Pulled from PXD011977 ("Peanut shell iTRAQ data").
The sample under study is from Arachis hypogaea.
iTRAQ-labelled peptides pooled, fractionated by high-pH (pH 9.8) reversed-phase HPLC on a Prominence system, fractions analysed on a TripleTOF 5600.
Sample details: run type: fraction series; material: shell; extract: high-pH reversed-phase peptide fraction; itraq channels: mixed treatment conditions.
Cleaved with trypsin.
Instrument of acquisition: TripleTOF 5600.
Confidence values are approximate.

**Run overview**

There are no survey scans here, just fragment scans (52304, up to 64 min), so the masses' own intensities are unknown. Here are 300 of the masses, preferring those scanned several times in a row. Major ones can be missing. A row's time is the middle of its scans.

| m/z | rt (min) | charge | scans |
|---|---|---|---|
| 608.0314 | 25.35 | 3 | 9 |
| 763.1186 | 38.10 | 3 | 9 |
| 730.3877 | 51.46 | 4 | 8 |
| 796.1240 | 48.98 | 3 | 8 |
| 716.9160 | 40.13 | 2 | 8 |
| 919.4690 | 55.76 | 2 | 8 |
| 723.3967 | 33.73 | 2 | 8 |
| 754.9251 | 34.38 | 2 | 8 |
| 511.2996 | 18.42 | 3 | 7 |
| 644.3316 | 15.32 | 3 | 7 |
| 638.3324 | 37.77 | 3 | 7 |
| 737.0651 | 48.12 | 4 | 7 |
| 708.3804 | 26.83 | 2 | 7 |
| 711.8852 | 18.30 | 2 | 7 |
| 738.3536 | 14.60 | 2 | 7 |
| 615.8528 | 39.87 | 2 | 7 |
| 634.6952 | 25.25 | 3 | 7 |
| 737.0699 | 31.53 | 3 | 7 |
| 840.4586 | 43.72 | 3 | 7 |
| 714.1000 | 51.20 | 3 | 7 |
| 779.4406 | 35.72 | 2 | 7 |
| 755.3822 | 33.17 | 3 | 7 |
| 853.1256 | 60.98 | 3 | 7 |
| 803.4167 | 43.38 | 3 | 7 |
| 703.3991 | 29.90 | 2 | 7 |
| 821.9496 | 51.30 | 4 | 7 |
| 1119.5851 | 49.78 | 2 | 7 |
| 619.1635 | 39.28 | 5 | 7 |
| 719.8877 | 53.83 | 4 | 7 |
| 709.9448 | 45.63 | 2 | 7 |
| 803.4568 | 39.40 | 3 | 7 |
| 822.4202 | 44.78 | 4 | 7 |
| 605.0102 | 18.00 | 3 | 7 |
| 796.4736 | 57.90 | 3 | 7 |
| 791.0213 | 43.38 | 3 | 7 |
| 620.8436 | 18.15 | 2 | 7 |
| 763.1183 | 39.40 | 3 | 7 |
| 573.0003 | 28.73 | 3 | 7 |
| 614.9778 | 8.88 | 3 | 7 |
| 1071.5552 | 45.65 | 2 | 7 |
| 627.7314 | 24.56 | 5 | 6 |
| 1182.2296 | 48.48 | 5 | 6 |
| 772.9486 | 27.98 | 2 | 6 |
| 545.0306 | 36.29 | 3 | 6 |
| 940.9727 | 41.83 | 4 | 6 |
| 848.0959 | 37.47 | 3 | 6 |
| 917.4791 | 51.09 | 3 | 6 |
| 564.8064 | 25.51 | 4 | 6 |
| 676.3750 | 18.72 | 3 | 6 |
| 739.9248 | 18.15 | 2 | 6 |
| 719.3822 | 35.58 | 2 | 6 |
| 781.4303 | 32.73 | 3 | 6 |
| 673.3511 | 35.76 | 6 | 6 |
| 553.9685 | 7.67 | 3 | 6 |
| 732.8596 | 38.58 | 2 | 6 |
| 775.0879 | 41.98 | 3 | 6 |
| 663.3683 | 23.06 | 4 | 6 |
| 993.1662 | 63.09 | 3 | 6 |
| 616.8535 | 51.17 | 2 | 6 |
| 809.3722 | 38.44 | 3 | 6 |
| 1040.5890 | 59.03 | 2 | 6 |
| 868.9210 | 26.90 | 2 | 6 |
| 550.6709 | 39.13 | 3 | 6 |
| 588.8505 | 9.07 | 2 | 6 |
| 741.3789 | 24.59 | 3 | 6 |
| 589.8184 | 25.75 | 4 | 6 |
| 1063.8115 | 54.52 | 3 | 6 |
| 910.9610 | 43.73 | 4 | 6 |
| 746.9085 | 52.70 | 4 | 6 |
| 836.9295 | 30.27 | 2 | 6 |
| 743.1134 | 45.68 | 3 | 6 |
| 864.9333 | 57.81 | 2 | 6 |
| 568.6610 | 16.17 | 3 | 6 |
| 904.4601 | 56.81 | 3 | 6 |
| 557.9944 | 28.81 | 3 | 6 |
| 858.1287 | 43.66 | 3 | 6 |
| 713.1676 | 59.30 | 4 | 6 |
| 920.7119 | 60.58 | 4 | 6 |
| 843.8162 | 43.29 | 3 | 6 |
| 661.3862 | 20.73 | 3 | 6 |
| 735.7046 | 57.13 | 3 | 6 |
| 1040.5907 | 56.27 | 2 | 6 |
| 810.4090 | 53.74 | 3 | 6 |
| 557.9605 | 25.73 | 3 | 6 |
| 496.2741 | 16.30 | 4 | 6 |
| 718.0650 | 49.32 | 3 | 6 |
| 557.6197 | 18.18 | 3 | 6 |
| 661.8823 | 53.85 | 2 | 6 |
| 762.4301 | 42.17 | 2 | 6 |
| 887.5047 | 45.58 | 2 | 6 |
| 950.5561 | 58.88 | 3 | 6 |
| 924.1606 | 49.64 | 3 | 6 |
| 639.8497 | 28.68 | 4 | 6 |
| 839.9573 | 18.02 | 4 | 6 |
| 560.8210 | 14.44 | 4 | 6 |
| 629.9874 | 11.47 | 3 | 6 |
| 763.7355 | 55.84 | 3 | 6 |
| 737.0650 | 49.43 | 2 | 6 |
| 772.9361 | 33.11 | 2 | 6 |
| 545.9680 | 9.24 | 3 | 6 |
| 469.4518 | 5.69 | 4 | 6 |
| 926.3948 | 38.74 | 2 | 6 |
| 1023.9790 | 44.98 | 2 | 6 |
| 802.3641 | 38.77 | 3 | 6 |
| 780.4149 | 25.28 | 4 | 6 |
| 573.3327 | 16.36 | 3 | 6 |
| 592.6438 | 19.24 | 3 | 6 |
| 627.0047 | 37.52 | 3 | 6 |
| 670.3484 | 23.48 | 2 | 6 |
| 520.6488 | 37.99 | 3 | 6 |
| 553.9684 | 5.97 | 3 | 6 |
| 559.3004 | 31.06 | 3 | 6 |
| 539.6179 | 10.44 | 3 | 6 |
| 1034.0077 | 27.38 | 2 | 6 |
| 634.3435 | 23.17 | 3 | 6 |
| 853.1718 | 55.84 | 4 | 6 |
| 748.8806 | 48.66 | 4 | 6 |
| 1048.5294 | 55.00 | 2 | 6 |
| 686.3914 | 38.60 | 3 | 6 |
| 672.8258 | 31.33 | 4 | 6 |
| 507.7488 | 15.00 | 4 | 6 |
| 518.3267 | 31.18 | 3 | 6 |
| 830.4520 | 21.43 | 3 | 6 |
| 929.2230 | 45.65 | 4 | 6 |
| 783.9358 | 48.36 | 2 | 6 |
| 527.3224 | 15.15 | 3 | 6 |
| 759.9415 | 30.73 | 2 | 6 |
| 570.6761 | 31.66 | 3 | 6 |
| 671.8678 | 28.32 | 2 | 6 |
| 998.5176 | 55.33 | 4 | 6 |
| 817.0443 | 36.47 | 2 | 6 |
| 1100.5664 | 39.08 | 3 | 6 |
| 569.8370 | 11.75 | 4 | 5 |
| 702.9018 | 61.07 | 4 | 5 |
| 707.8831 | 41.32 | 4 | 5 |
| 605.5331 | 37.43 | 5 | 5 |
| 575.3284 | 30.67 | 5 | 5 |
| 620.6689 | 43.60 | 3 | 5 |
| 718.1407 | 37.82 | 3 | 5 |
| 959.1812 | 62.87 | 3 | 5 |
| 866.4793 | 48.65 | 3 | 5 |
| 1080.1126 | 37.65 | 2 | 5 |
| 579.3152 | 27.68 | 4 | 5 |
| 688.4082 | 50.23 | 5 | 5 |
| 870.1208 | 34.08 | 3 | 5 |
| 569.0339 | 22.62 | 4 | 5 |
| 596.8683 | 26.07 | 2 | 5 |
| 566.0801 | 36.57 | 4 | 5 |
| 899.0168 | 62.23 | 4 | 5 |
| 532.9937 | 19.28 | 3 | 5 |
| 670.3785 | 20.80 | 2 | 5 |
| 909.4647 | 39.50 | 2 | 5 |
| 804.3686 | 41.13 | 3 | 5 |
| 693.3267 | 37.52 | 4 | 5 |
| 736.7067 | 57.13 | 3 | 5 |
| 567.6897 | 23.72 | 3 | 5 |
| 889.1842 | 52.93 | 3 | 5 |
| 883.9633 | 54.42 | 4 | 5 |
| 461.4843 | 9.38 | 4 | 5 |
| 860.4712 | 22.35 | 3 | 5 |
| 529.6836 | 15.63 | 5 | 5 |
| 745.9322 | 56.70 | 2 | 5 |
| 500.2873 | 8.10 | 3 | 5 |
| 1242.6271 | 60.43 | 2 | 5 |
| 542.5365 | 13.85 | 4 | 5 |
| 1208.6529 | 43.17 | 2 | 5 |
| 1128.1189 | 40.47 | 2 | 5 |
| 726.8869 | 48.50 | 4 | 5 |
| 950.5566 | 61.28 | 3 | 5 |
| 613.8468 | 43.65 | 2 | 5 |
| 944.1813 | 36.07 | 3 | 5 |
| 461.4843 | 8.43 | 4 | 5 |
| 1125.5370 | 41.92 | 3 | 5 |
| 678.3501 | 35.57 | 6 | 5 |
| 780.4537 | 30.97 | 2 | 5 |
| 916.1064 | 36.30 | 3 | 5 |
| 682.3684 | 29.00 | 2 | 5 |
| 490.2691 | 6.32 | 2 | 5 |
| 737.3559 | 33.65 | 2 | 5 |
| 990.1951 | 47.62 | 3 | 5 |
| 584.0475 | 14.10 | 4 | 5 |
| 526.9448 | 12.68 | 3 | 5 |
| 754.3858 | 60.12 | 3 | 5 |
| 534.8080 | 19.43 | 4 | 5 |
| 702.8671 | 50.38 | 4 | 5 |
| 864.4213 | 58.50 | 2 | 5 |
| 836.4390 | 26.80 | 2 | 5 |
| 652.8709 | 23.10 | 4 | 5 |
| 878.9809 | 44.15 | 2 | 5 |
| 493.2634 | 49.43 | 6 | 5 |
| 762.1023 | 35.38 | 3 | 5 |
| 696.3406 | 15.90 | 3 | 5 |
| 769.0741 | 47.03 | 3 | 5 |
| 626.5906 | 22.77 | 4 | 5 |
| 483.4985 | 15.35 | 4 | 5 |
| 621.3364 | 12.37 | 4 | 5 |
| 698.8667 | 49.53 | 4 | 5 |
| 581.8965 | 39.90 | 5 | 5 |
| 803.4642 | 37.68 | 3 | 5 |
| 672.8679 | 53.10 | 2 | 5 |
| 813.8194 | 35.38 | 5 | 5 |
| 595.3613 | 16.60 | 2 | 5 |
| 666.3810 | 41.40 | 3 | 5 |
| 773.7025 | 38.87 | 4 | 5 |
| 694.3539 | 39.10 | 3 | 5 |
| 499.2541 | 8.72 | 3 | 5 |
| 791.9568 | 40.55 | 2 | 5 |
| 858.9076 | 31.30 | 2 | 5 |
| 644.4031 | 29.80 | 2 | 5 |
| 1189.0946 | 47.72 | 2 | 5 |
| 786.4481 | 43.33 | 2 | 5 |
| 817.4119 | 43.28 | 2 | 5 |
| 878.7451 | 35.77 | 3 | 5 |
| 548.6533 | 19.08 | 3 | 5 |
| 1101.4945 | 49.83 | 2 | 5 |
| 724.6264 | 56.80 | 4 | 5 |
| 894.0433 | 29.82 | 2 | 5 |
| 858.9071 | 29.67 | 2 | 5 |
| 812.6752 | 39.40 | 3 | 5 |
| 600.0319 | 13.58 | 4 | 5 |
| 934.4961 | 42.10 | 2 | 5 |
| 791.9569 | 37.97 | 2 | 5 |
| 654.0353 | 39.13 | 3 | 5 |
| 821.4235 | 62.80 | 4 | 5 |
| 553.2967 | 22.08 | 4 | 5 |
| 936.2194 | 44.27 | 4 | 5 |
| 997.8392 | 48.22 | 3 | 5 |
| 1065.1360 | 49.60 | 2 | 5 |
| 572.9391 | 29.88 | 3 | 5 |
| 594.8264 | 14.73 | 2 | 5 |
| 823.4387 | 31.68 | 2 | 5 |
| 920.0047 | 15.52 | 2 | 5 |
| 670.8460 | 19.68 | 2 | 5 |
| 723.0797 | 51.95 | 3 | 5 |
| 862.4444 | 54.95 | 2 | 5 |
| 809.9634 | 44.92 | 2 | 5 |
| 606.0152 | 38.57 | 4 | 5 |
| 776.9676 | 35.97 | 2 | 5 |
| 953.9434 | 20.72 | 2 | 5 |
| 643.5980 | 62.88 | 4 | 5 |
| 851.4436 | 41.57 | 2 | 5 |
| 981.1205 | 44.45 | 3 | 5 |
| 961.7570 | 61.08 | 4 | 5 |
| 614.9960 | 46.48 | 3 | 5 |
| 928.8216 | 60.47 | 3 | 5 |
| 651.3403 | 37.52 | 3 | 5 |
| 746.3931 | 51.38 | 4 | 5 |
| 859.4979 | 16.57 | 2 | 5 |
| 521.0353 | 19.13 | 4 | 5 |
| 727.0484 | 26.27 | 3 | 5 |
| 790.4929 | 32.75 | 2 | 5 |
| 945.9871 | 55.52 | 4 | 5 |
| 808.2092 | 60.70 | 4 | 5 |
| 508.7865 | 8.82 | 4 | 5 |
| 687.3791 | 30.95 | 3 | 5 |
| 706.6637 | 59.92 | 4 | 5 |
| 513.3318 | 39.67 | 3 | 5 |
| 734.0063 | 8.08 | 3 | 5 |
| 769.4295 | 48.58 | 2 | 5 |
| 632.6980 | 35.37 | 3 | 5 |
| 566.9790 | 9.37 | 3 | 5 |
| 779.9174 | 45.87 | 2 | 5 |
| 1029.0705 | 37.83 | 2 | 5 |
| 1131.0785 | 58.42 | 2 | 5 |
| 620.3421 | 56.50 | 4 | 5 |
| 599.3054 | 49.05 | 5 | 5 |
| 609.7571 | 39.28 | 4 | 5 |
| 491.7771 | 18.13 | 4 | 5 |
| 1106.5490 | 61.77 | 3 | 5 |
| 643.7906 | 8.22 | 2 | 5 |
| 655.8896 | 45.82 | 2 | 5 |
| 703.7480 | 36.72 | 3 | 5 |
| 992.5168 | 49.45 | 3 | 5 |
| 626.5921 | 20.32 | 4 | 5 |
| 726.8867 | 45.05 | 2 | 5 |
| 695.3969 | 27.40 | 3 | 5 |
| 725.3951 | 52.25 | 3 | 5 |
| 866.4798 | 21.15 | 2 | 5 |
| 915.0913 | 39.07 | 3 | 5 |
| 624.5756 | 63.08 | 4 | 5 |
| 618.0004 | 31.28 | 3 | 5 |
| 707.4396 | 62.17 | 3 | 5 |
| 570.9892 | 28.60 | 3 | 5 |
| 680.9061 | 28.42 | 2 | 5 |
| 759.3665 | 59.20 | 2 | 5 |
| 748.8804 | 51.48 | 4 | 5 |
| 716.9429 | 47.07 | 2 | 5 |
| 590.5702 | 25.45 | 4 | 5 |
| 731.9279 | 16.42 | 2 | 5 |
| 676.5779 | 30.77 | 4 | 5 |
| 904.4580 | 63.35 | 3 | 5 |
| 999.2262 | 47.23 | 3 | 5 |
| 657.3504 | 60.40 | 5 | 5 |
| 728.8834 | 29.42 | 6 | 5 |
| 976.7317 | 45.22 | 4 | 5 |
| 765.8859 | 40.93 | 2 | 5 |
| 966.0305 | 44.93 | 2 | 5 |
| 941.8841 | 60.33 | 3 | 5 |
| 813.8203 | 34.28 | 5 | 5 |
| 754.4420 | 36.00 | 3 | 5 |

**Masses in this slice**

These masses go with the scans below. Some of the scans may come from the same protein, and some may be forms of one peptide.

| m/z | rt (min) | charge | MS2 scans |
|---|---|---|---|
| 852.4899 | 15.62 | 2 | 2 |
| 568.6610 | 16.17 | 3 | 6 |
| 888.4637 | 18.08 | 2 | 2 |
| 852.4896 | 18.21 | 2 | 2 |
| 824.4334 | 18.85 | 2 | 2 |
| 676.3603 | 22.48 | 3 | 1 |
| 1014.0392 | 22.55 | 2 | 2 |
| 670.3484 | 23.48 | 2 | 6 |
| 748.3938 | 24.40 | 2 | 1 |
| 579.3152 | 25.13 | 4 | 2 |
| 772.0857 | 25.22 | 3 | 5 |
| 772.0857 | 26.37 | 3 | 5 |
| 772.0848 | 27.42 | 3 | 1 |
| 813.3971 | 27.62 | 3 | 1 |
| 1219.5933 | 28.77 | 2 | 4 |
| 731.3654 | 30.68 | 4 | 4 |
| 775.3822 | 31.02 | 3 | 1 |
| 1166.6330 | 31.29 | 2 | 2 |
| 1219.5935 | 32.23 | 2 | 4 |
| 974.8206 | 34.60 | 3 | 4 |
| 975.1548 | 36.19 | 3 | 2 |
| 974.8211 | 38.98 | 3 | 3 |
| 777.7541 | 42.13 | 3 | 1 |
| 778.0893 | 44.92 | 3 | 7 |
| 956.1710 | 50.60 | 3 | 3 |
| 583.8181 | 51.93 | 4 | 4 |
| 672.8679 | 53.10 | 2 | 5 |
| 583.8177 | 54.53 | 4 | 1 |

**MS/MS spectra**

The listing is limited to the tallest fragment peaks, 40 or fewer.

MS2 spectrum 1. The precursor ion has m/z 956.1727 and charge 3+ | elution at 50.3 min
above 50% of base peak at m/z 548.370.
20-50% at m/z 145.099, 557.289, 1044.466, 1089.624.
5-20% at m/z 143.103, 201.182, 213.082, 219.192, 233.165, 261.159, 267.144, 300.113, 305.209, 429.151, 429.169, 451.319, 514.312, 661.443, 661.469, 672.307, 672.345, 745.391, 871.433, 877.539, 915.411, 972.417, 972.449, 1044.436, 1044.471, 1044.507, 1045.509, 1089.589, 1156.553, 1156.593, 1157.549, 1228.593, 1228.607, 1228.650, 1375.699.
Peak annotations: 451.319 (y1), 548.370 (y2), 661.443 (y3), 877.539 (y5), 1044.507 (b8), 1089.624 (y7), 1228.650 (b10), 1375.699 (b11)
Suggested sequence: (itraq8)-PIDNGADGIAFFIAAPDSEIPK(itraq8)
Posterior probability: 80%
Runners-up: another sequence or form (20%)
Protein: Alpha-methyl-mannoside-specific lectin (Q70DJ5), if the peptide is right

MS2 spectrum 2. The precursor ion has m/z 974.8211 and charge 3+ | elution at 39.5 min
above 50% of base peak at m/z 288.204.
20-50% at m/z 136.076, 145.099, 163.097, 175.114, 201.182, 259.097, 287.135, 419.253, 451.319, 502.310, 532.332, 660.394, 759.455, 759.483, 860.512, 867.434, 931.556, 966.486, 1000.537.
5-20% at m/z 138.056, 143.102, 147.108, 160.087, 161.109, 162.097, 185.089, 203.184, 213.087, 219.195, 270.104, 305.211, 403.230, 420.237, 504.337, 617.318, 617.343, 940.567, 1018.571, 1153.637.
Peak annotations: 136.076 (immonium Y), 213.087 (internal PD), 288.204 (y2), 305.211 (cleaved tag), 403.230 (y3), 419.253 (b1), 504.337 (a2), 532.332 (b2), 617.318 (y5), 660.394 (b3), 759.455 (b4), 860.512 (b5), 867.434 (y7), 931.556 (b6), 966.486 (y8), 1018.571 (b7)
Suggested sequence: (itraq8)-NLQVTASYPDGQSYQVSYN(deam)VDLR
Posterior probability: 85%
Runners-up: (itraq8)-NLQVTASYPDGQSYQVSYNVDLR as its M+1 isotope (5%)
The 1 Da shift has two readings: isotope or deamidation.
Protein: Alpha-methyl-mannoside-specific lectin (Q70DJ5)

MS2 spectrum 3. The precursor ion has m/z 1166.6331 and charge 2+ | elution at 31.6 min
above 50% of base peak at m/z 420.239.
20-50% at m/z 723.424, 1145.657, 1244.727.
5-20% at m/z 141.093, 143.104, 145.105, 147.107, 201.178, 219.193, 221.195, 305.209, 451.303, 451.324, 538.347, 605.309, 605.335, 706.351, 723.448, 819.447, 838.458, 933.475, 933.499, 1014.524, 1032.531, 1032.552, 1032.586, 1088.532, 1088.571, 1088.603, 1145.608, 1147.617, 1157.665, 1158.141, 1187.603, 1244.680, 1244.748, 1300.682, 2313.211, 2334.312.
Peak annotations: 305.209 (cleaved tag), 420.239 (b1), 451.324 (y1), 538.347 (y2), 605.309 (b3), 723.424 (y4), 819.447 (b5), 838.458 (y5), 933.499 (b6), 1032.552 (b7), 1088.571 (y7), 1145.657 (b8), 1158.141 (precursor-NH3^2), 1187.603 (y8), 1244.727 (b9), 1300.682 (y9)
Suggested sequence: (itraq8)-N(deam)GQTLNVLVSYDANSK(itraq8)
Posterior probability: 99%
Protein: Alpha-methyl-mannoside-specific lectin (Q70DJ5)

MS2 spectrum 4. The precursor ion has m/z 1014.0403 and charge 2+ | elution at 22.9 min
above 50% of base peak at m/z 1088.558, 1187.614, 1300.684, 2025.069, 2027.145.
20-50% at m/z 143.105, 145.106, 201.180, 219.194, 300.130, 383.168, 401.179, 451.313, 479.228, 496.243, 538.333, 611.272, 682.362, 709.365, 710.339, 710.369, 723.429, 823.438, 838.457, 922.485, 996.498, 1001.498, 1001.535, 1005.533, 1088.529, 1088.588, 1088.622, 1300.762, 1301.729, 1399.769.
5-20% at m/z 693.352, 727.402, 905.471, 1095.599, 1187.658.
Against scan 3, the neutral mass is about 305.19 Da lighter. The peaks in common include that scan's y1, y4, y5, y7, y8 and y9. Moved by the same mass: scan 3's b3 to 300.130.
Peak annotations: 300.130 (b3), 383.168 (b4-H2O), 401.179 (b4), 451.313 (y1), 496.243 (b5-H2O), 611.272 (b6-NH3), 709.365 (b7-H2O), 710.339 (b7-NH3), 723.429 (y4), 823.438 (b8-NH3), 838.457 (y5), 922.485 (b9-NH3), 1001.535 (y6), 1005.533 (precursor-NH3^2), 1088.558 (y7), 1187.614 (y8), 1300.684 (y9), 1399.769 (y10)
Suggested sequence: NGQTLNVLVSYDANSK(itraq8)
Posterior probability: 99%
Protein: Alpha-methyl-mannoside-specific lectin (Q70DJ5)

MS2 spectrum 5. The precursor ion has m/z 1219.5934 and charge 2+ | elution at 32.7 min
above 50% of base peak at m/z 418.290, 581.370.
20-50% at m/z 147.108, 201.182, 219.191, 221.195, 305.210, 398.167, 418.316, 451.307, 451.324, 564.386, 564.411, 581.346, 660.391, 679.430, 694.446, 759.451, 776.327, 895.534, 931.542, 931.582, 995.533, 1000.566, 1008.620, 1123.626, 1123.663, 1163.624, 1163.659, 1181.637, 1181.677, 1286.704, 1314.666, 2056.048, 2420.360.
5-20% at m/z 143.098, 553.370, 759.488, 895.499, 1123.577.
Peak annotations: 305.210 (cleaved tag), 660.391 (b3), 931.542 (b6), 1000.566 (b7-H2O), 1163.624 (b8-H2O), 1181.637 (b8), 2056.048 (b16)
Suggested sequence: (itraq8)-NLQVTASYPDGQSYQVSYN
Posterior probability: 40%
Runners-up: another sequence or form (60%)
Protein: Alpha-methyl-mannoside-specific lectin (Q70DJ5), if the peptide is right

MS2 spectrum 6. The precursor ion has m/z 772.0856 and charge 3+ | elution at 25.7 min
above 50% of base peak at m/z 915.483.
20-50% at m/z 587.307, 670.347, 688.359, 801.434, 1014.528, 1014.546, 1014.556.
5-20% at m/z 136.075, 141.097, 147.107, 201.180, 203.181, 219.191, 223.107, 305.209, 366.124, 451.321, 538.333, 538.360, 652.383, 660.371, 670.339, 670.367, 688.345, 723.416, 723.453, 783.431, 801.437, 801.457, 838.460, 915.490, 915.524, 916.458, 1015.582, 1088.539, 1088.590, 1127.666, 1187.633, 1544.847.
Peak annotations: 136.075 (immonium Y), 451.321 (y1), 538.360 (y2), 587.307 (b3), 652.383 (y3), 670.347 (b4-H2O), 688.359 (b4), 723.416 (y4), 783.431 (b5-H2O), 801.437 (b5), 838.460 (y5), 915.483 (b6), 1014.556 (b7), 1088.539 (y7), 1187.633 (y8)
Suggested sequence: (itraq8)-N(-nh3)GQTLNVLVSYDANSK(itraq8)
Posterior probability: 40%
Runners-up: (itraq8)-NGQ(-nh3)TLNVLVSYDANSK(itraq8) (35%); another sequence or form (25%)
Localization is not certain.
Protein: Alpha-methyl-mannoside-specific lectin (Q70DJ5), if the peptide is right

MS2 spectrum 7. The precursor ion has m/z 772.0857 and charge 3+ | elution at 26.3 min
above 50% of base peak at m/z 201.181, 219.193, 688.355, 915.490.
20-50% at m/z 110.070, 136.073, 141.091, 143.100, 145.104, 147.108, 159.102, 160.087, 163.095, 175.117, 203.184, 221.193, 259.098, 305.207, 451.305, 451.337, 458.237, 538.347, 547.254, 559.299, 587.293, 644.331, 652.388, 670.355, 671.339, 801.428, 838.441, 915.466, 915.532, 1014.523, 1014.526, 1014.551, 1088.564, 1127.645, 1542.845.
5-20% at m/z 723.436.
Peak annotations: 136.073 (immonium Y), 538.347 (y2), 652.388 (y3), 670.355 (b4-H2O), 671.339 (b4-NH3), 688.355 (b4), 723.436 (y4), 801.428 (b5), 838.441 (y5), 915.490 (b6), 1014.551 (b7), 1088.564 (y7), 1127.645 (b8)
Suggested sequence: (itraq8)-N(-nh3)GQTLNVLVSYDANSK(itraq8)
Posterior probability: 35%
Runners-up: (itraq8)-NGQ(-nh3)TLNVLVSYDANSK(itraq8) (35%); another sequence or form (30%)
Localization is not certain.
Protein: Alpha-methyl-mannoside-specific lectin (Q70DJ5), if the peptide is right

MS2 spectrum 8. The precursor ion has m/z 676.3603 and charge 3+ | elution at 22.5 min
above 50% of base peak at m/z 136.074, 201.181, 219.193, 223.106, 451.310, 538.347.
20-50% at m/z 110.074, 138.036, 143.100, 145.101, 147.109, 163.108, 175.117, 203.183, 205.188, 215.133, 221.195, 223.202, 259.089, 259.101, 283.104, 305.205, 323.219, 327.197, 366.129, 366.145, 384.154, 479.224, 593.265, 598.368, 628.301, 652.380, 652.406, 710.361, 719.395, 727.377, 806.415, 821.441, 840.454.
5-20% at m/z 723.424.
Relative to scan 3, the neutral mass is about 305.19 Da lighter. The peaks in common include that scan's y2 and y4. Shifted by that mass: scan 3's b6 to 628.301, b7 to 727.377, b8 to 840.454.
Peak annotations: 136.074 (immonium Y), 283.104 (b3-NH3), 366.129 (internal SYD), 384.154 (b4-NH3), 451.310 (y1), 538.347 (y2), 628.301 (b6), 652.380 (y3), 723.424 (y4), 727.377 (b7), 840.454 (b8)
Suggested sequence: NGQTLNVLVSYDANSK(itraq8)
Posterior probability: 90%
Protein: Alpha-methyl-mannoside-specific lectin (Q70DJ5)

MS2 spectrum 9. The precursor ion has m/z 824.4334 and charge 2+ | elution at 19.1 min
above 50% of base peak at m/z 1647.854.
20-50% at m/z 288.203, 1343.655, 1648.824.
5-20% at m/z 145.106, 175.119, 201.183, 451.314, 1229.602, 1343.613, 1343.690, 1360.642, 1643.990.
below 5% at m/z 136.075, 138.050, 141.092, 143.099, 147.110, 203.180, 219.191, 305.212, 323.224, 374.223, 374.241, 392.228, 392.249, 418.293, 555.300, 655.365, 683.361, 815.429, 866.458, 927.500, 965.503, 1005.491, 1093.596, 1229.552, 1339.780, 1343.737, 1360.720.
Peak annotations: 136.075 (immonium Y), 175.119 (y1), 288.203 (y2), 305.212 (cleaved tag), 392.249 (b1), 555.300 (b2), 655.365 (a3), 683.361 (b3), 815.429 (precursor-H2O^2), 965.503 (y8), 1343.655 (b9-NH3), 1360.642 (b9), 1647.854 (precursor)
Suggested sequence: (itraq8)-SYQVSYNVDLR
Posterior probability: 99%
Protein: Alpha-methyl-mannoside-specific lectin (Q70DJ5)

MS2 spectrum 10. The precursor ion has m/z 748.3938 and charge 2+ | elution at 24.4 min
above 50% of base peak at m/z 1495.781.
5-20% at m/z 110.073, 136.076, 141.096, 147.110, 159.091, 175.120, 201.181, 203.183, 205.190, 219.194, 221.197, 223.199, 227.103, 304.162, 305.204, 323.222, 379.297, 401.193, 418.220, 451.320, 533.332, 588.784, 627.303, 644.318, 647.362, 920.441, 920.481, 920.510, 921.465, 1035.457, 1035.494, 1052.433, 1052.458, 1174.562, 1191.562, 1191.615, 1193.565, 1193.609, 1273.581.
Peak annotations: 136.076 (immonium Y), 159.091 (immonium W), 175.120 (y1), 401.193 (y3-NH3), 418.220 (y3), 644.318 (y5), 1035.494 (y8)
Suggested sequence: (itraq8)-RDYLPEWGR
Posterior probability: 98%
Protein: Alpha-methyl-mannoside-specific lectin (Q70DJ5)

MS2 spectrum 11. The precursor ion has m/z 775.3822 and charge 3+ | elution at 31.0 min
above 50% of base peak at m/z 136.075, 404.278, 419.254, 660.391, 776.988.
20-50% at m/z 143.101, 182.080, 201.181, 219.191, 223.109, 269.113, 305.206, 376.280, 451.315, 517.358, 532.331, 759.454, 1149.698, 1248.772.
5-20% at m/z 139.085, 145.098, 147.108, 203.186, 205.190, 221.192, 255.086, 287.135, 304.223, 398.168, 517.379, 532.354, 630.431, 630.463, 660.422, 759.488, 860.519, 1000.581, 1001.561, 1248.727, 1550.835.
Compared with scan 2, this peptide measures about 598.32 Da lighter. Shared peaks include that scan's b1, b2, b3, b4 and b5. Moved by the same mass: that scan's y7 to 269.113 (y2 here).
Peak annotations: 136.075 (immonium Y), 182.080 (y1), 269.113 (y2), 419.254 (b1), 532.331 (b2), 660.391 (b3), 759.454 (b4), 860.519 (b5), 1000.581 (b7-H2O), 1001.561 (b7-NH3)
Suggested sequence: (itraq8)-NLQVTASYPDGQSYQVSY
Posterior probability: 90%
Protein: Alpha-methyl-mannoside-specific lectin (Q70DJ5)

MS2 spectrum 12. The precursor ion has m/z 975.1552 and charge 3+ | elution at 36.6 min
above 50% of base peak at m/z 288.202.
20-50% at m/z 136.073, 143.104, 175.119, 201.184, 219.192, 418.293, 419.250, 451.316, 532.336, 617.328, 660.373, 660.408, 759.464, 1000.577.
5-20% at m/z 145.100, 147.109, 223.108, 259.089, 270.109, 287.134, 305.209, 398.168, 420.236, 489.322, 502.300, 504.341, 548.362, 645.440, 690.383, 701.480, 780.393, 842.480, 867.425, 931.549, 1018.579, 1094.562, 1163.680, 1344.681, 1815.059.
Peak annotations: 136.073 (immonium Y), 175.119 (y1), 270.109 (internal PDG), 288.202 (y2), 398.168 (internal PDGQ), 419.250 (b1), 502.300 (y4), 504.341 (a2), 532.336 (b2), 617.328 (y5), 660.408 (b3), 759.464 (b4), 780.393 (y6), 867.425 (y7), 931.549 (b6), 1000.577 (b7-H2O), 1018.579 (b7), 1094.562 (y9)
Suggested sequence: (itraq8)-NLQVTASYPDGQSYQVSYN(deam)VDLR as its M+1 isotope
Posterior probability: 90%
Protein: Alpha-methyl-mannoside-specific lectin (Q70DJ5)

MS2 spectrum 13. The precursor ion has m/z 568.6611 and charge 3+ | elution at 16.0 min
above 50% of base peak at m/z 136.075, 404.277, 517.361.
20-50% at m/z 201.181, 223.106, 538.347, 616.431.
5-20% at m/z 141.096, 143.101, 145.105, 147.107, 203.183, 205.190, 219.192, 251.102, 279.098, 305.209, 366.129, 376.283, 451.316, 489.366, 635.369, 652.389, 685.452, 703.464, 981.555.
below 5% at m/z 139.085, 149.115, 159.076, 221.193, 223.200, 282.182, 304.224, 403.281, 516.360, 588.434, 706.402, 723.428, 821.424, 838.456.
Compared with scan 8, this peptide measures about 323.10 Da lighter. Recurring here: scan 8's y1, y2, y3 and y4. Moved by the same mass: scan 8's b7 to 404.277 (b1 here), b8 to 517.361 (b2 here).
Peak annotations: 136.075 (immonium Y), 223.106 (internal SY-CO), 251.102 (internal SY), 279.098 (internal YD), 305.209 (cleaved tag), 366.129 (internal SYD), 376.283 (a1), 404.277 (b1), 451.316 (y1), 489.366 (a2), 517.361 (b2), 538.347 (y2), 588.434 (a3), 616.431 (b3), 635.369 (y3-NH3), 652.389 (y3), 685.452 (b4-H2O), 703.464 (b4), 706.402 (y4-NH3), 723.428 (y4), 821.424 (y5-NH3), 838.456 (y5), 981.555 (b6)
Suggested sequence: (itraq8)-VLVSYDANSK(itraq8)
Posterior probability: 99%
Protein: Alpha-methyl-mannoside-specific lectin (Q70DJ5)

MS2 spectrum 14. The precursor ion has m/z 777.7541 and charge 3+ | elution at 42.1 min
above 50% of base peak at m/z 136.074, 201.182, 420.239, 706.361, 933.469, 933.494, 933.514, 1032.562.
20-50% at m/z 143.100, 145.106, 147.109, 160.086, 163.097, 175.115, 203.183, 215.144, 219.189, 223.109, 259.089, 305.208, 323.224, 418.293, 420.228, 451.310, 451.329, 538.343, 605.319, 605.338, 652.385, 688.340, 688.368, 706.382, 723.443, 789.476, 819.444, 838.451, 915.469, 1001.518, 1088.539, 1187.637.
Against scan 4, the neutral mass is about 304.17 Da heavier. Shared peaks include scan 4's y1, y4, y5, y6, y7 and y8.
Peak annotations: 136.074 (immonium Y), 305.208 (cleaved tag), 451.310 (y1), 538.343 (y2), 652.385 (y3), 688.368 (b4-NH3), 723.443 (y4), 838.451 (y5), 915.469 (b6-NH3), 1001.518 (y6), 1088.539 (y7), 1187.637 (y8)
Suggested sequence: (itraq8)-NGQTLNVLVSYDANSK(itraq8)
Posterior probability: 90%
Protein: Alpha-methyl-mannoside-specific lectin (Q70DJ5)

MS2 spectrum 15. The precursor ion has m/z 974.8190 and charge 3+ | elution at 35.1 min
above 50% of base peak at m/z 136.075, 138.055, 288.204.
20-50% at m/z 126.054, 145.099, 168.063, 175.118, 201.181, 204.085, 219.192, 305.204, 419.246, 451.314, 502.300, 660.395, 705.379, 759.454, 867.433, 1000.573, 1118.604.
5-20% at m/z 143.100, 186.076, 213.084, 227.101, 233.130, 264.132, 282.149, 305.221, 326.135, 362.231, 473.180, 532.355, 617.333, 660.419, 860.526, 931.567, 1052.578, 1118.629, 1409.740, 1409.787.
Same precursor as scan 2, but 4 min earlier. Recurring here: scan 2's b3, b4, b5, b6, y2, y5 and y7.
Peak annotations: 136.075 (immonium Y), 175.118 (y1), 288.204 (y2), 502.300 (y4), 617.333 (y5), 660.395 (b3), 759.454 (b4), 860.526 (b5), 867.433 (y7), 931.567 (b6), 1000.573 (b7-H2O)
Suggested sequence: (itraq8)-NLQVTASYPDGQSYQVSYN(deam)VDLR
Posterior probability: 85%
Runners-up: another sequence or form (15%)
Protein: Alpha-methyl-mannoside-specific lectin (Q70DJ5)

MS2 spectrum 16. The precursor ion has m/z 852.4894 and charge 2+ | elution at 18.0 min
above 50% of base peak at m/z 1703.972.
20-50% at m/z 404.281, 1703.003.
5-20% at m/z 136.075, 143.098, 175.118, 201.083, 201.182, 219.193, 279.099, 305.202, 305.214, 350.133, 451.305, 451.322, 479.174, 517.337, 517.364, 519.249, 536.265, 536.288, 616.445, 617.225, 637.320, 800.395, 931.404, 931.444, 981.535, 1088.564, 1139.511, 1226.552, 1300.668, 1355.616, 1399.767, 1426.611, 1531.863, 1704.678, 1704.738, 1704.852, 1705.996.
Peak annotations: 136.075 (immonium Y), 305.214 (cleaved tag), 404.281 (b1), 451.322 (y1), 517.364 (b2), 536.265 (y7-NH3^2), 616.445 (b3), 1088.564 (y7)
Suggested sequence: (itraq8)-VLVSYDANSK(itraq8)
Posterior probability: 45%
Runners-up: another sequence or form (55%)
Protein: Alpha-methyl-mannoside-specific lectin (Q70DJ5), if the peptide is right

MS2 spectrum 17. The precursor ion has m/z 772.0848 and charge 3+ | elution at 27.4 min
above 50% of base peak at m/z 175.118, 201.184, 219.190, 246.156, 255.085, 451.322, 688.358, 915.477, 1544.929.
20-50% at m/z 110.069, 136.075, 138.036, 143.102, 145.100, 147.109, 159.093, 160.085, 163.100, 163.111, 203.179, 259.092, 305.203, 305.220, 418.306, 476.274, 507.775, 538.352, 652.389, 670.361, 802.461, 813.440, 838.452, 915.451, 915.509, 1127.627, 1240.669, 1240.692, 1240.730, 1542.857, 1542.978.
Relative to scan 14, this peptide measures about 17.01 Da lighter. Shared peaks include that scan's y2, y3 and y5.
Peak annotations: 136.075 (immonium Y), 476.274 (b2), 538.352 (y2), 652.389 (y3), 688.358 (b4), 838.452 (y5), 915.477 (b6), 1127.627 (b8)
Suggested sequence: (itraq8)-NGQ(-nh3)TLNVLVSYDANSK(itraq8)
Posterior probability: 65%
Runners-up: (itraq8)-NGQTLN(-nh3)VLVSYDANSK(itraq8) (5%); another sequence or form (30%)
Localization is not certain.
Protein: Alpha-methyl-mannoside-specific lectin (Q70DJ5), if the peptide is right

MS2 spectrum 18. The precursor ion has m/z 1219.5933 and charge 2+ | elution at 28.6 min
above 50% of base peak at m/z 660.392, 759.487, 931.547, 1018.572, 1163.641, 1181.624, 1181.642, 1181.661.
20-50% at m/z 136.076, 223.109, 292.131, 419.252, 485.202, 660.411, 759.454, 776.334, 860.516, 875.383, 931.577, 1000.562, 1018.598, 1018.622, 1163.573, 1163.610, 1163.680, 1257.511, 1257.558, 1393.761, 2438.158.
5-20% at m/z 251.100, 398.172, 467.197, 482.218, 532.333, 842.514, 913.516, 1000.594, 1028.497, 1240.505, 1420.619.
Relative to scan 11, this peptide measures about 114.05 Da heavier. The peaks in common include that scan's b1, b2, b3, b4 and b5.
Peak annotations: 136.076 (immonium Y), 251.100 (internal SY), 419.252 (b1), 482.218 (y4), 532.333 (b2), 660.392 (b3), 759.454 (b4), 842.514 (b5-H2O), 860.516 (b5), 913.516 (b6-H2O), 931.547 (b6), 1000.562 (b7-H2O), 1018.572 (b7), 1163.641 (b8-H2O), 1181.642 (b8), 1240.505 (y11-NH3), 1257.558 (y11), 1420.619 (y12), 2438.158 (precursor)
Suggested sequence: (itraq8)-NLQVTASYPDGQSYQVSYN
Posterior probability: 99%
Protein: Alpha-methyl-mannoside-specific lectin (Q70DJ5)

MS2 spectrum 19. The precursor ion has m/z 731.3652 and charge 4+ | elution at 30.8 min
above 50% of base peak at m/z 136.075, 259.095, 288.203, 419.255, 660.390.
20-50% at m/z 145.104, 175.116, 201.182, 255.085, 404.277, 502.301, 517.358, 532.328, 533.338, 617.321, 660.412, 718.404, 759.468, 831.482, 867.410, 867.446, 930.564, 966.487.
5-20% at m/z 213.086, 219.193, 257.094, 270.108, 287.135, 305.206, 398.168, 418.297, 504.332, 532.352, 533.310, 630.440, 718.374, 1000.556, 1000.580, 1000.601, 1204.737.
The same neutral mass as scan 15, at another charge, but 4 min earlier. Shared peaks include scan 15's b3, b4, y1, y2, y4 and y5.
Peak annotations: 136.075 (immonium Y), 175.116 (y1), 213.086 (internal PD), 270.108 (internal PDG), 288.203 (y2), 398.168 (internal PDGQ), 419.255 (b1), 502.301 (y4), 617.321 (y5), 660.390 (b3), 759.468 (b4), 867.410 (y7), 966.487 (y8), 1000.580 (b7-H2O)
Suggested sequence: (itraq8)-NLQVTASYPDGQSYQVSYN(deam)VDLR
Posterior probability: 90%
Protein: Alpha-methyl-mannoside-specific lectin (Q70DJ5)

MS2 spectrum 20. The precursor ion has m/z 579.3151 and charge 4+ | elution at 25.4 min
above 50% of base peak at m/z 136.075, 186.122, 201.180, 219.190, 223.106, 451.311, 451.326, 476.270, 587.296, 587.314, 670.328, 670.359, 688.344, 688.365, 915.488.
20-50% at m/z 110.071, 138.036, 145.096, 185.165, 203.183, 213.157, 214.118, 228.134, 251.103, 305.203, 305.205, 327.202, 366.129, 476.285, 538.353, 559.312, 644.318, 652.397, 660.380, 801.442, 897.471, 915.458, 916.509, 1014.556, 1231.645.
Against scan 14, this peptide measures about 17.01 Da lighter. The peaks in common include that scan's y1, y2 and y3.
Peak annotations: 136.075 (immonium Y), 327.202 (internal LNV), 366.129 (internal SYD), 451.311 (y1), 476.270 (b2), 538.353 (y2), 559.312 (a3), 587.314 (b3), 652.397 (y3), 670.359 (b4-H2O), 688.365 (b4), 801.442 (b5), 897.471 (b6-H2O), 915.488 (b6), 1014.556 (b7)
Suggested sequence: (itraq8)-NGQ(-nh3)TLNVLVSYDANSK(itraq8)
Posterior probability: 60%
Runners-up: (itraq8)-N(-nh3)GQTLNVLVSYDANSK(itraq8) (10%); another sequence or form (30%)
Localization is not certain.
Protein: Alpha-methyl-mannoside-specific lectin (Q70DJ5), if the peptide is right

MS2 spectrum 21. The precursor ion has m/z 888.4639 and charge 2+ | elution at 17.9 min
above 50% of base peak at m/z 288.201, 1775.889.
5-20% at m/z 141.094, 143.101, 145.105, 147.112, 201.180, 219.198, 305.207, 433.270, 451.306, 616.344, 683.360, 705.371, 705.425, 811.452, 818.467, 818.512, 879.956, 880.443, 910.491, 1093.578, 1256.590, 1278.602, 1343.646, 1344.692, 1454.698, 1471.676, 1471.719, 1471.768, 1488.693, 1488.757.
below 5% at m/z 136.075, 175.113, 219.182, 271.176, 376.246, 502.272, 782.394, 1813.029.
Against scan 9, this peptide measures about 128.06 Da heavier. The peaks in common include that scan's y2. Shifted by that mass: scan 9's b2 to 683.360 (b3 here), y8 to 1093.578 (y9 here).
Peak annotations: 136.075 (immonium Y), 271.176 (y2-NH3), 288.201 (y2), 433.270 (b1), 616.344 (y5), 683.360 (b3), 879.956 (precursor-NH3^2), 910.491 (b5), 1093.578 (y9), 1343.646 (y11), 1471.719 (b10-NH3), 1488.757 (b10)
Suggested sequence: (itraq8)-QSYQVSYNVDLR
Posterior probability: 65%
Runners-up: another sequence or form (35%)
Protein: Alpha-methyl-mannoside-specific lectin (Q70DJ5), if the peptide is right

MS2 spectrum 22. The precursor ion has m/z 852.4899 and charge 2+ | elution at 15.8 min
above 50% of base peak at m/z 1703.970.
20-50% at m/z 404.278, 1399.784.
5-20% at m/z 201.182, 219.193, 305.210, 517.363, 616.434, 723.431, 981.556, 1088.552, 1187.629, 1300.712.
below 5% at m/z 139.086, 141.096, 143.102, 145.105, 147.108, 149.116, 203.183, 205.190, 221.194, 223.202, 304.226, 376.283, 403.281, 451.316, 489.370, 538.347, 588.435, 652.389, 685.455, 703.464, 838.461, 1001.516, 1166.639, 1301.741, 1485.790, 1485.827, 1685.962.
The same neutral mass as scan 13, at another charge and at about the same time. The peaks in common include scan 13's b3, b4, b6, y1, y2, y3, y4 and y5.
Peak annotations: 305.210 (cleaved tag), 376.283 (a1), 404.278 (b1), 451.316 (y1), 489.370 (a2), 517.363 (b2), 538.347 (y2), 588.435 (a3), 616.434 (b3), 652.389 (y3), 685.455 (b4-H2O), 703.464 (b4), 723.431 (y4), 838.461 (y5), 981.556 (b6), 1001.516 (y6), 1088.552 (y7), 1166.639 (b8), 1187.629 (y8), 1300.712 (y9), 1703.970 (precursor)
Suggested sequence: (itraq8)-VLVSYDANSK(itraq8)
Posterior probability: 99%
Protein: Alpha-methyl-mannoside-specific lectin (Q70DJ5)

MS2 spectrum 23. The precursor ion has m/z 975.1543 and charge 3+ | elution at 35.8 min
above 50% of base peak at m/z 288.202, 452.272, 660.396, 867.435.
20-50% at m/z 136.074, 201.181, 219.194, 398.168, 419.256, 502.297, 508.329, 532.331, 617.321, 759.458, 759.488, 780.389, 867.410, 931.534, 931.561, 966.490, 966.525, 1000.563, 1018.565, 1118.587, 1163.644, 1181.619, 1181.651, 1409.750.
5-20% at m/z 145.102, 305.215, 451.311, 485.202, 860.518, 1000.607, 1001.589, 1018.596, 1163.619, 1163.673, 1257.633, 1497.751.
Peak annotations: 136.074 (immonium Y), 288.202 (y2), 305.215 (cleaved tag), 398.168 (internal PDGQ), 419.256 (b1), 485.202 (internal PDGQS), 502.297 (y4), 532.331 (b2), 617.321 (y5), 660.396 (b3), 759.458 (b4), 780.389 (y6), 860.518 (b5), 867.410 (y7), 931.561 (b6), 966.490 (y8), 1000.563 (b7-H2O), 1018.596 (b7), 1163.644 (b8-H2O), 1181.651 (b8), 1257.633 (y10)
Suggested sequence: (itraq8)-NLQVTASYPDGQSYQVSYN(deam)VDLR as its M+1 isotope
Posterior probability: 85%
Runners-up: another sequence or form (15%)
Protein: Alpha-methyl-mannoside-specific lectin (Q70DJ5)

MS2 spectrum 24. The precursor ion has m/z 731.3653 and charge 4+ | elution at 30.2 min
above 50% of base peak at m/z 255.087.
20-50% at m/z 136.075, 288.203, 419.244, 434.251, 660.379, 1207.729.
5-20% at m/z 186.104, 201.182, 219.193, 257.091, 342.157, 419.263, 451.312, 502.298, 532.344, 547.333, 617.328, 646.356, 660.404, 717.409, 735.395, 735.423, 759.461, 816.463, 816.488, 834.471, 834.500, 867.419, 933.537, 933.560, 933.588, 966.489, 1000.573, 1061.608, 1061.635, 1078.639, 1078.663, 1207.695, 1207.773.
The same precursor as scan 19. Recurring here: scan 19's b1, b3, b4, y2, y4, y5, y7 and y8.
Peak annotations: 136.075 (immonium Y), 288.203 (y2), 419.263 (b1), 502.298 (y4), 532.344 (b2), 617.328 (y5), 660.404 (b3), 759.461 (b4), 867.419 (y7), 966.489 (y8), 1000.573 (b7-H2O)
Suggested sequence: (itraq8)-NLQVTASYPDGQSYQVSYN(deam)VDLR
Posterior probability: 90%
Protein: Alpha-methyl-mannoside-specific lectin (Q70DJ5)

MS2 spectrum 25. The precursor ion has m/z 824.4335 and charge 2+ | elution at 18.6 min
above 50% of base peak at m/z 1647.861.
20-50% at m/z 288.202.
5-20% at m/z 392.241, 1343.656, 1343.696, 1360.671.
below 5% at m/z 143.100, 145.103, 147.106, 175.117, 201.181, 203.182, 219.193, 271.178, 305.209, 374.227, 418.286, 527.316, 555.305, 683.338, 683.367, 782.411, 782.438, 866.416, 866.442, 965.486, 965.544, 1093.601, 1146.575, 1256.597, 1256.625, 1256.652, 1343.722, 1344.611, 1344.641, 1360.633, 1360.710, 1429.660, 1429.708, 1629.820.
Same precursor as scan 9 and at about the same time. Shared peaks include that scan's b1, b2, b3, b9, y1, y2 and y8.
Peak annotations: 175.117 (y1), 271.178 (y2-NH3), 288.202 (y2), 392.241 (b1), 527.316 (a2), 555.305 (b2), 683.367 (b3), 782.438 (b4), 866.442 (y7), 965.486 (y8), 1146.575 (b7), 1256.625 (y10), 1343.656 (b9-NH3), 1360.671 (b9), 1647.861 (precursor)
Suggested sequence: (itraq8)-SYQVSYNVDLR
Posterior probability: 99%
Protein: Alpha-methyl-mannoside-specific lectin (Q70DJ5)

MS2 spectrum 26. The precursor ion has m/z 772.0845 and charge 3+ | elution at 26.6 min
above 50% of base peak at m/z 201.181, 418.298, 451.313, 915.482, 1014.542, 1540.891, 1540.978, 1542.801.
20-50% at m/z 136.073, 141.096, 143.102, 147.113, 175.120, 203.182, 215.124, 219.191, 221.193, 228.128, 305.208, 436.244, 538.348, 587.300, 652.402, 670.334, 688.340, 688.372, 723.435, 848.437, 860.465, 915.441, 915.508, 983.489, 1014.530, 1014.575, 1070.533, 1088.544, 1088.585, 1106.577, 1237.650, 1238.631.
Peak annotations: 136.073 (immonium Y), 451.313 (y1), 538.348 (y2), 587.300 (b3), 652.402 (y3), 670.334 (b4-H2O), 688.340 (b4), 723.435 (y4), 915.482 (b6), 983.489 (y6-H2O), 1014.542 (b7), 1070.533 (y7-H2O), 1088.544 (y7)
Suggested sequence: (itraq8)-N(-nh3)GQTLNVLVSYDANSK(itraq8)
Posterior probability: 40%
Runners-up: (itraq8)-NGQ(-nh3)TLNVLVSYDANSK(itraq8) (35%); another sequence or form (25%)
Localization is not certain.
Protein: Alpha-methyl-mannoside-specific lectin (Q70DJ5), if the peptide is right

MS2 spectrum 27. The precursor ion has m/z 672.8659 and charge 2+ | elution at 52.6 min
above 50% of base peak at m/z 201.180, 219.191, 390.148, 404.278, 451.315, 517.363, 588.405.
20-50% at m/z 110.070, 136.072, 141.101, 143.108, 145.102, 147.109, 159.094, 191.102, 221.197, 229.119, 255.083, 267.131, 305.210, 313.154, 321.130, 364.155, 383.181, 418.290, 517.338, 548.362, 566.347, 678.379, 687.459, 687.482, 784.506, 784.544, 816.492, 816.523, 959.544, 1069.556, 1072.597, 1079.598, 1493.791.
Peak annotations: 267.131 (y2), 305.210 (cleaved tag), 364.155 (y3-H2O), 404.278 (b1), 517.363 (b2), 588.405 (b3), 687.459 (b4), 816.523 (b5)
Suggested sequence: (itraq8)-VIAVEFDTF
Posterior probability: 50%
Runners-up: (itraq8)-VLAVEFDTF (50%)
Leucine and isoleucine cannot be told apart here.
Protein: Alpha-methyl-mannoside-specific lectin (Q70DJ5)

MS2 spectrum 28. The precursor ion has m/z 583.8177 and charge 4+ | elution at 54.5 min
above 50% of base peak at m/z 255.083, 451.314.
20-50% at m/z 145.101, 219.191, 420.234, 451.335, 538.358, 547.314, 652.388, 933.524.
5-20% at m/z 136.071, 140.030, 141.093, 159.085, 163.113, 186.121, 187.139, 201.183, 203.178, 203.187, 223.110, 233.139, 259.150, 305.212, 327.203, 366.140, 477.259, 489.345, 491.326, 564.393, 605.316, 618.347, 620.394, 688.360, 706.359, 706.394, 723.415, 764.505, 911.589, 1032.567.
Same neutral mass as scan 3, at another charge, but 23 min later. Shared peaks include that scan's b1, b3, b7, y1, y2 and y4.
Peak annotations: 305.212 (cleaved tag), 420.234 (b1), 451.314 (y1), 477.259 (b2), 538.358 (y2), 605.316 (b3), 652.388 (y3), 688.360 (b4-H2O), 706.359 (b4), 706.394 (y4-NH3), 723.415 (y4), 1032.567 (b7)
Suggested sequence: (itraq8)-N(deam)GQTLNVLVSYDANSK(itraq8)
Posterior probability: 99%
Protein: Alpha-methyl-mannoside-specific lectin (Q70DJ5)

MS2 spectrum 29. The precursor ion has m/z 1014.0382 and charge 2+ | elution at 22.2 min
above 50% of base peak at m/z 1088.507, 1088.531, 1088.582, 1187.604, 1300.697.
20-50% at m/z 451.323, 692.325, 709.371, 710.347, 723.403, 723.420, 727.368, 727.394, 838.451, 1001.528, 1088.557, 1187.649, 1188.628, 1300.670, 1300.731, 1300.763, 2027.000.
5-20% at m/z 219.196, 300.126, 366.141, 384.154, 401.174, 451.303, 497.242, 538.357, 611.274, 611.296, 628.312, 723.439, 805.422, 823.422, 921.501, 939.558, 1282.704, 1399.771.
Same neutral mass as scan 8, in a different charge state and at about the same time. Recurring here: scan 8's b6, b7, y2 and y4.
Peak annotations: 300.126 (b3), 384.154 (b4-NH3), 401.174 (b4), 451.323 (y1), 497.242 (b5-NH3), 538.357 (y2), 611.274 (b6-NH3), 628.312 (b6), 709.371 (b7-H2O), 710.347 (b7-NH3), 723.439 (y4), 727.368 (b7), 823.422 (b8-NH3), 838.451 (y5), 921.501 (b9-H2O), 1001.528 (y6), 1088.557 (y7), 1187.604 (y8), 1282.704 (y9-H2O), 1300.697 (y9), 1399.771 (y10)
Suggested sequence: NGQTLNVLVSYDANSK(itraq8)
Posterior probability: 99%
Protein: Alpha-methyl-mannoside-specific lectin (Q70DJ5)

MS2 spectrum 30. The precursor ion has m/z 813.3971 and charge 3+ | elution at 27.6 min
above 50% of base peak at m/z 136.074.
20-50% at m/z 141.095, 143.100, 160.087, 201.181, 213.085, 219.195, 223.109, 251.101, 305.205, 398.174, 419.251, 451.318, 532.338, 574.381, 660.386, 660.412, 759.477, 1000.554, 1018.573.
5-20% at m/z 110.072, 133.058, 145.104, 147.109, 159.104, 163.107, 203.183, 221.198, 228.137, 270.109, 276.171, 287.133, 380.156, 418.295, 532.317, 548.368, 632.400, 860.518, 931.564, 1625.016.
Same neutral mass as scan 18, at another charge. Shared peaks include scan 18's b1, b2, b3, b5, b6 and b7.
Peak annotations: 133.058 (y1), 136.074 (immonium Y), 270.109 (internal PDG), 419.251 (b1), 532.338 (b2), 632.400 (a3), 660.386 (b3), 759.477 (b4), 860.518 (b5), 931.564 (b6), 1000.554 (b7-H2O), 1018.573 (b7)
Suggested sequence: (itraq8)-NLQVTASYPDGQSYQVSYN
Posterior probability: 70%
Runners-up: another sequence or form (30%)
Protein: Alpha-methyl-mannoside-specific lectin (Q70DJ5), if the peptide is right

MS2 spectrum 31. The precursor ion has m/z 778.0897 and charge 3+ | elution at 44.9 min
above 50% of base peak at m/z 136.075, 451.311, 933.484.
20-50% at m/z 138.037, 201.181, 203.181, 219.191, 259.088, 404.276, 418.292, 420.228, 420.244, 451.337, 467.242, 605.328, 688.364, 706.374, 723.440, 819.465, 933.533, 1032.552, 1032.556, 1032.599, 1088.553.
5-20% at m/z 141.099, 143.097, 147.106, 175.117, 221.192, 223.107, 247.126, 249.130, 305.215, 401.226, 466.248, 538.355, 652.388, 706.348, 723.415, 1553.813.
The same neutral mass as scan 3, at another charge, but 13 min later. Recurring here: scan 3's b1, b5, b6, b7, y2, y4 and y7.
Peak annotations: 136.075 (immonium Y), 305.215 (cleaved tag), 420.244 (b1), 451.311 (y1), 538.355 (y2), 605.328 (b3), 652.388 (y3), 688.364 (b4-H2O), 706.374 (b4), 723.440 (y4), 819.465 (b5), 933.484 (b6), 1032.556 (b7), 1088.553 (y7)
Suggested sequence: (itraq8)-N(deam)GQTLNVLVSYDANSK(itraq8)
Posterior probability: 99%
Protein: Alpha-methyl-mannoside-specific lectin (Q70DJ5)

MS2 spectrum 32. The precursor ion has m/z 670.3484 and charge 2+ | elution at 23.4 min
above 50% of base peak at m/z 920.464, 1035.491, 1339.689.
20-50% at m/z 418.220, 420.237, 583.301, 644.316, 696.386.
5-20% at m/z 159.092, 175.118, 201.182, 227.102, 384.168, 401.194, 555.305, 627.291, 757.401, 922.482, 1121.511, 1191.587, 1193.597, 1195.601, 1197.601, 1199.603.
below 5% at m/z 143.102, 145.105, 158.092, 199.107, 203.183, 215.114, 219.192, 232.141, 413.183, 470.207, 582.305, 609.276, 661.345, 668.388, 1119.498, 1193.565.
Against scan 10, the neutral mass is about 156.09 Da lighter. The peaks in common include scan 10's y1, y3 and y5.
Peak annotations: 158.092 (y1-NH3), 159.092 (immonium W), 175.118 (y1), 199.107 (internal PE-CO), 215.114 (y2-NH3), 227.102 (internal PE), 232.141 (y2), 401.194 (y3-NH3), 413.183 (internal PEW), 418.220 (y3), 420.237 (b1), 470.207 (internal PEWG), 555.305 (a2), 583.301 (b2), 627.291 (y5-NH3), 644.316 (y5), 661.345 (precursor-H2O^2), 668.388 (a3), 696.386 (b3), 757.401 (y6), 920.464 (y7), 922.482 (b5), 1339.689 (precursor)
Suggested sequence: (itraq8)-DYLPEWGR
Posterior probability: 99%
Protein: Alpha-methyl-mannoside-specific lectin (Q70DJ5)

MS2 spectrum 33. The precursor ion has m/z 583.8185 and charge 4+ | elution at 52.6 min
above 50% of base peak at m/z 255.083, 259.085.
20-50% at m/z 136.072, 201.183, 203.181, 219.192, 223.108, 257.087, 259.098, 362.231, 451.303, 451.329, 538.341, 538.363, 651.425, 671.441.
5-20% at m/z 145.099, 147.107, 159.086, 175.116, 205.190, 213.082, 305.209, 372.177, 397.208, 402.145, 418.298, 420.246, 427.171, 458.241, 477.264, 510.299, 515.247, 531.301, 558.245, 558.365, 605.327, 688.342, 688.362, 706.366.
The same neutral mass as scan 31, at another charge, but 8 min later. The peaks in common include scan 31's b1, b3, b4 and y2.
Peak annotations: 420.246 (b1), 451.329 (y1), 477.264 (b2), 538.341 (y2), 605.327 (b3), 688.362 (b4-H2O), 706.366 (b4)
Suggested sequence: (itraq8)-N(deam)GQTLNVLVSYDANSK(itraq8)
Posterior probability: 65%
Runners-up: another sequence or form (35%)
Protein: Alpha-methyl-mannoside-specific lectin (Q70DJ5), if the peptide is right

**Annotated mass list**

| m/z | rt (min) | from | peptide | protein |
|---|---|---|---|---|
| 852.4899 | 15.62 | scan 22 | (itraq8)-VLVSYDANSK(itraq8) | Alpha-methyl-mannoside-specific lectin (Q70DJ5) |
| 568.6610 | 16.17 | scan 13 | (itraq8)-VLVSYDANSK(itraq8) | Alpha-methyl-mannoside-specific lectin (Q70DJ5) |
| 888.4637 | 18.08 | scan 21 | (itraq8)-QSYQVSYNVDLR (uncertain) | Alpha-methyl-mannoside-specific lectin (Q70DJ5), if the peptide is right |
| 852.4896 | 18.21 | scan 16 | (itraq8)-VLVSYDANSK(itraq8) (only a guess) | Alpha-methyl-mannoside-specific lectin (Q70DJ5), if the peptide is right |
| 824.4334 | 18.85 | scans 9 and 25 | (itraq8)-SYQVSYNVDLR | Alpha-methyl-mannoside-specific lectin (Q70DJ5) |
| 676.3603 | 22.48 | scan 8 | NGQTLNVLVSYDANSK(itraq8) | Alpha-methyl-mannoside-specific lectin (Q70DJ5) |
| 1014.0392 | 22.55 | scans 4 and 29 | NGQTLNVLVSYDANSK(itraq8) | Alpha-methyl-mannoside-specific lectin (Q70DJ5) |
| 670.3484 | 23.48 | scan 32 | (itraq8)-DYLPEWGR | Alpha-methyl-mannoside-specific lectin (Q70DJ5) |
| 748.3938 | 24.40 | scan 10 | (itraq8)-RDYLPEWGR | Alpha-methyl-mannoside-specific lectin (Q70DJ5) |
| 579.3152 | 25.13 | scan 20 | (itraq8)-NGQ(-nh3)TLNVLVSYDANSK(itraq8) (uncertain) | Alpha-methyl-mannoside-specific lectin (Q70DJ5), if the peptide is right |
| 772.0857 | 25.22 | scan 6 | (itraq8)-N(-nh3)GQTLNVLVSYDANSK(itraq8) (only a guess) | Alpha-methyl-mannoside-specific lectin (Q70DJ5), if the peptide is right |
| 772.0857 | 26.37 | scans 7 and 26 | (itraq8)-N(-nh3)GQTLNVLVSYDANSK(itraq8) (only a guess) | Alpha-methyl-mannoside-specific lectin (Q70DJ5), if the peptide is right |
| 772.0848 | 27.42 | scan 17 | (itraq8)-NGQ(-nh3)TLNVLVSYDANSK(itraq8) (uncertain) | Alpha-methyl-mannoside-specific lectin (Q70DJ5), if the peptide is right |
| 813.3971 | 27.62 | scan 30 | (itraq8)-NLQVTASYPDGQSYQVSYN (uncertain) | Alpha-methyl-mannoside-specific lectin (Q70DJ5), if the peptide is right |
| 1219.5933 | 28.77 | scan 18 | (itraq8)-NLQVTASYPDGQSYQVSYN | Alpha-methyl-mannoside-specific lectin (Q70DJ5) |
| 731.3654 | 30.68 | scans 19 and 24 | (itraq8)-NLQVTASYPDGQSYQVSYN(deam)VDLR | Alpha-methyl-mannoside-specific lectin (Q70DJ5) |
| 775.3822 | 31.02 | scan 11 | (itraq8)-NLQVTASYPDGQSYQVSY | Alpha-methyl-mannoside-specific lectin (Q70DJ5) |
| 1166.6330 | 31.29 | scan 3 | (itraq8)-N(deam)GQTLNVLVSYDANSK(itraq8) | Alpha-methyl-mannoside-specific lectin (Q70DJ5) |
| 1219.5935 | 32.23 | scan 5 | (itraq8)-NLQVTASYPDGQSYQVSYN (only a guess) | Alpha-methyl-mannoside-specific lectin (Q70DJ5), if the peptide is right |
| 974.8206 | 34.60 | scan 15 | (itraq8)-NLQVTASYPDGQSYQVSYN(deam)VDLR | Alpha-methyl-mannoside-specific lectin (Q70DJ5) |
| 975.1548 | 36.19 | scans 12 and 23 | (itraq8)-NLQVTASYPDGQSYQVSYN(deam)VDLR as its M+1 isotope | Alpha-methyl-mannoside-specific lectin (Q70DJ5) |
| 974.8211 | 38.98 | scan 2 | (itraq8)-NLQVTASYPDGQSYQVSYN(deam)VDLR | Alpha-methyl-mannoside-specific lectin (Q70DJ5) |
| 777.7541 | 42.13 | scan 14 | (itraq8)-NGQTLNVLVSYDANSK(itraq8) | Alpha-methyl-mannoside-specific lectin (Q70DJ5) |
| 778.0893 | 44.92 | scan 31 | (itraq8)-N(deam)GQTLNVLVSYDANSK(itraq8) | Alpha-methyl-mannoside-specific lectin (Q70DJ5) |
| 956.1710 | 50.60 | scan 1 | (itraq8)-PIDNGADGIAFFIAAPDSEIPK(itraq8) (uncertain) | Alpha-methyl-mannoside-specific lectin (Q70DJ5), if the peptide is right |
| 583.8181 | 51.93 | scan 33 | (itraq8)-N(deam)GQTLNVLVSYDANSK(itraq8) (uncertain) | Alpha-methyl-mannoside-specific lectin (Q70DJ5), if the peptide is right |
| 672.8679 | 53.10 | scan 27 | (itraq8)-VIAVEFDTF (I or L uncertain) | Alpha-methyl-mannoside-specific lectin (Q70DJ5) |
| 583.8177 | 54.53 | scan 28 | (itraq8)-N(deam)GQTLNVLVSYDANSK(itraq8) | Alpha-methyl-mannoside-specific lectin (Q70DJ5) |

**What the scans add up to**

- Scans 2, 3, 4, 8, 9, 10, 11, 12, 13, 14, 15, 18, 19, 22, 23, 24, 25, 27, 28, 29, 31 and 32: 9 peptides of Alpha-methyl-mannoside-specific lectin (Q70DJ5). These scans cover residues 152-160 and 194-240 of its 280 residues. Scans 1, 5, 6, 7, 16, 17, 20, 21, 26, 30 and 33 may belong here too.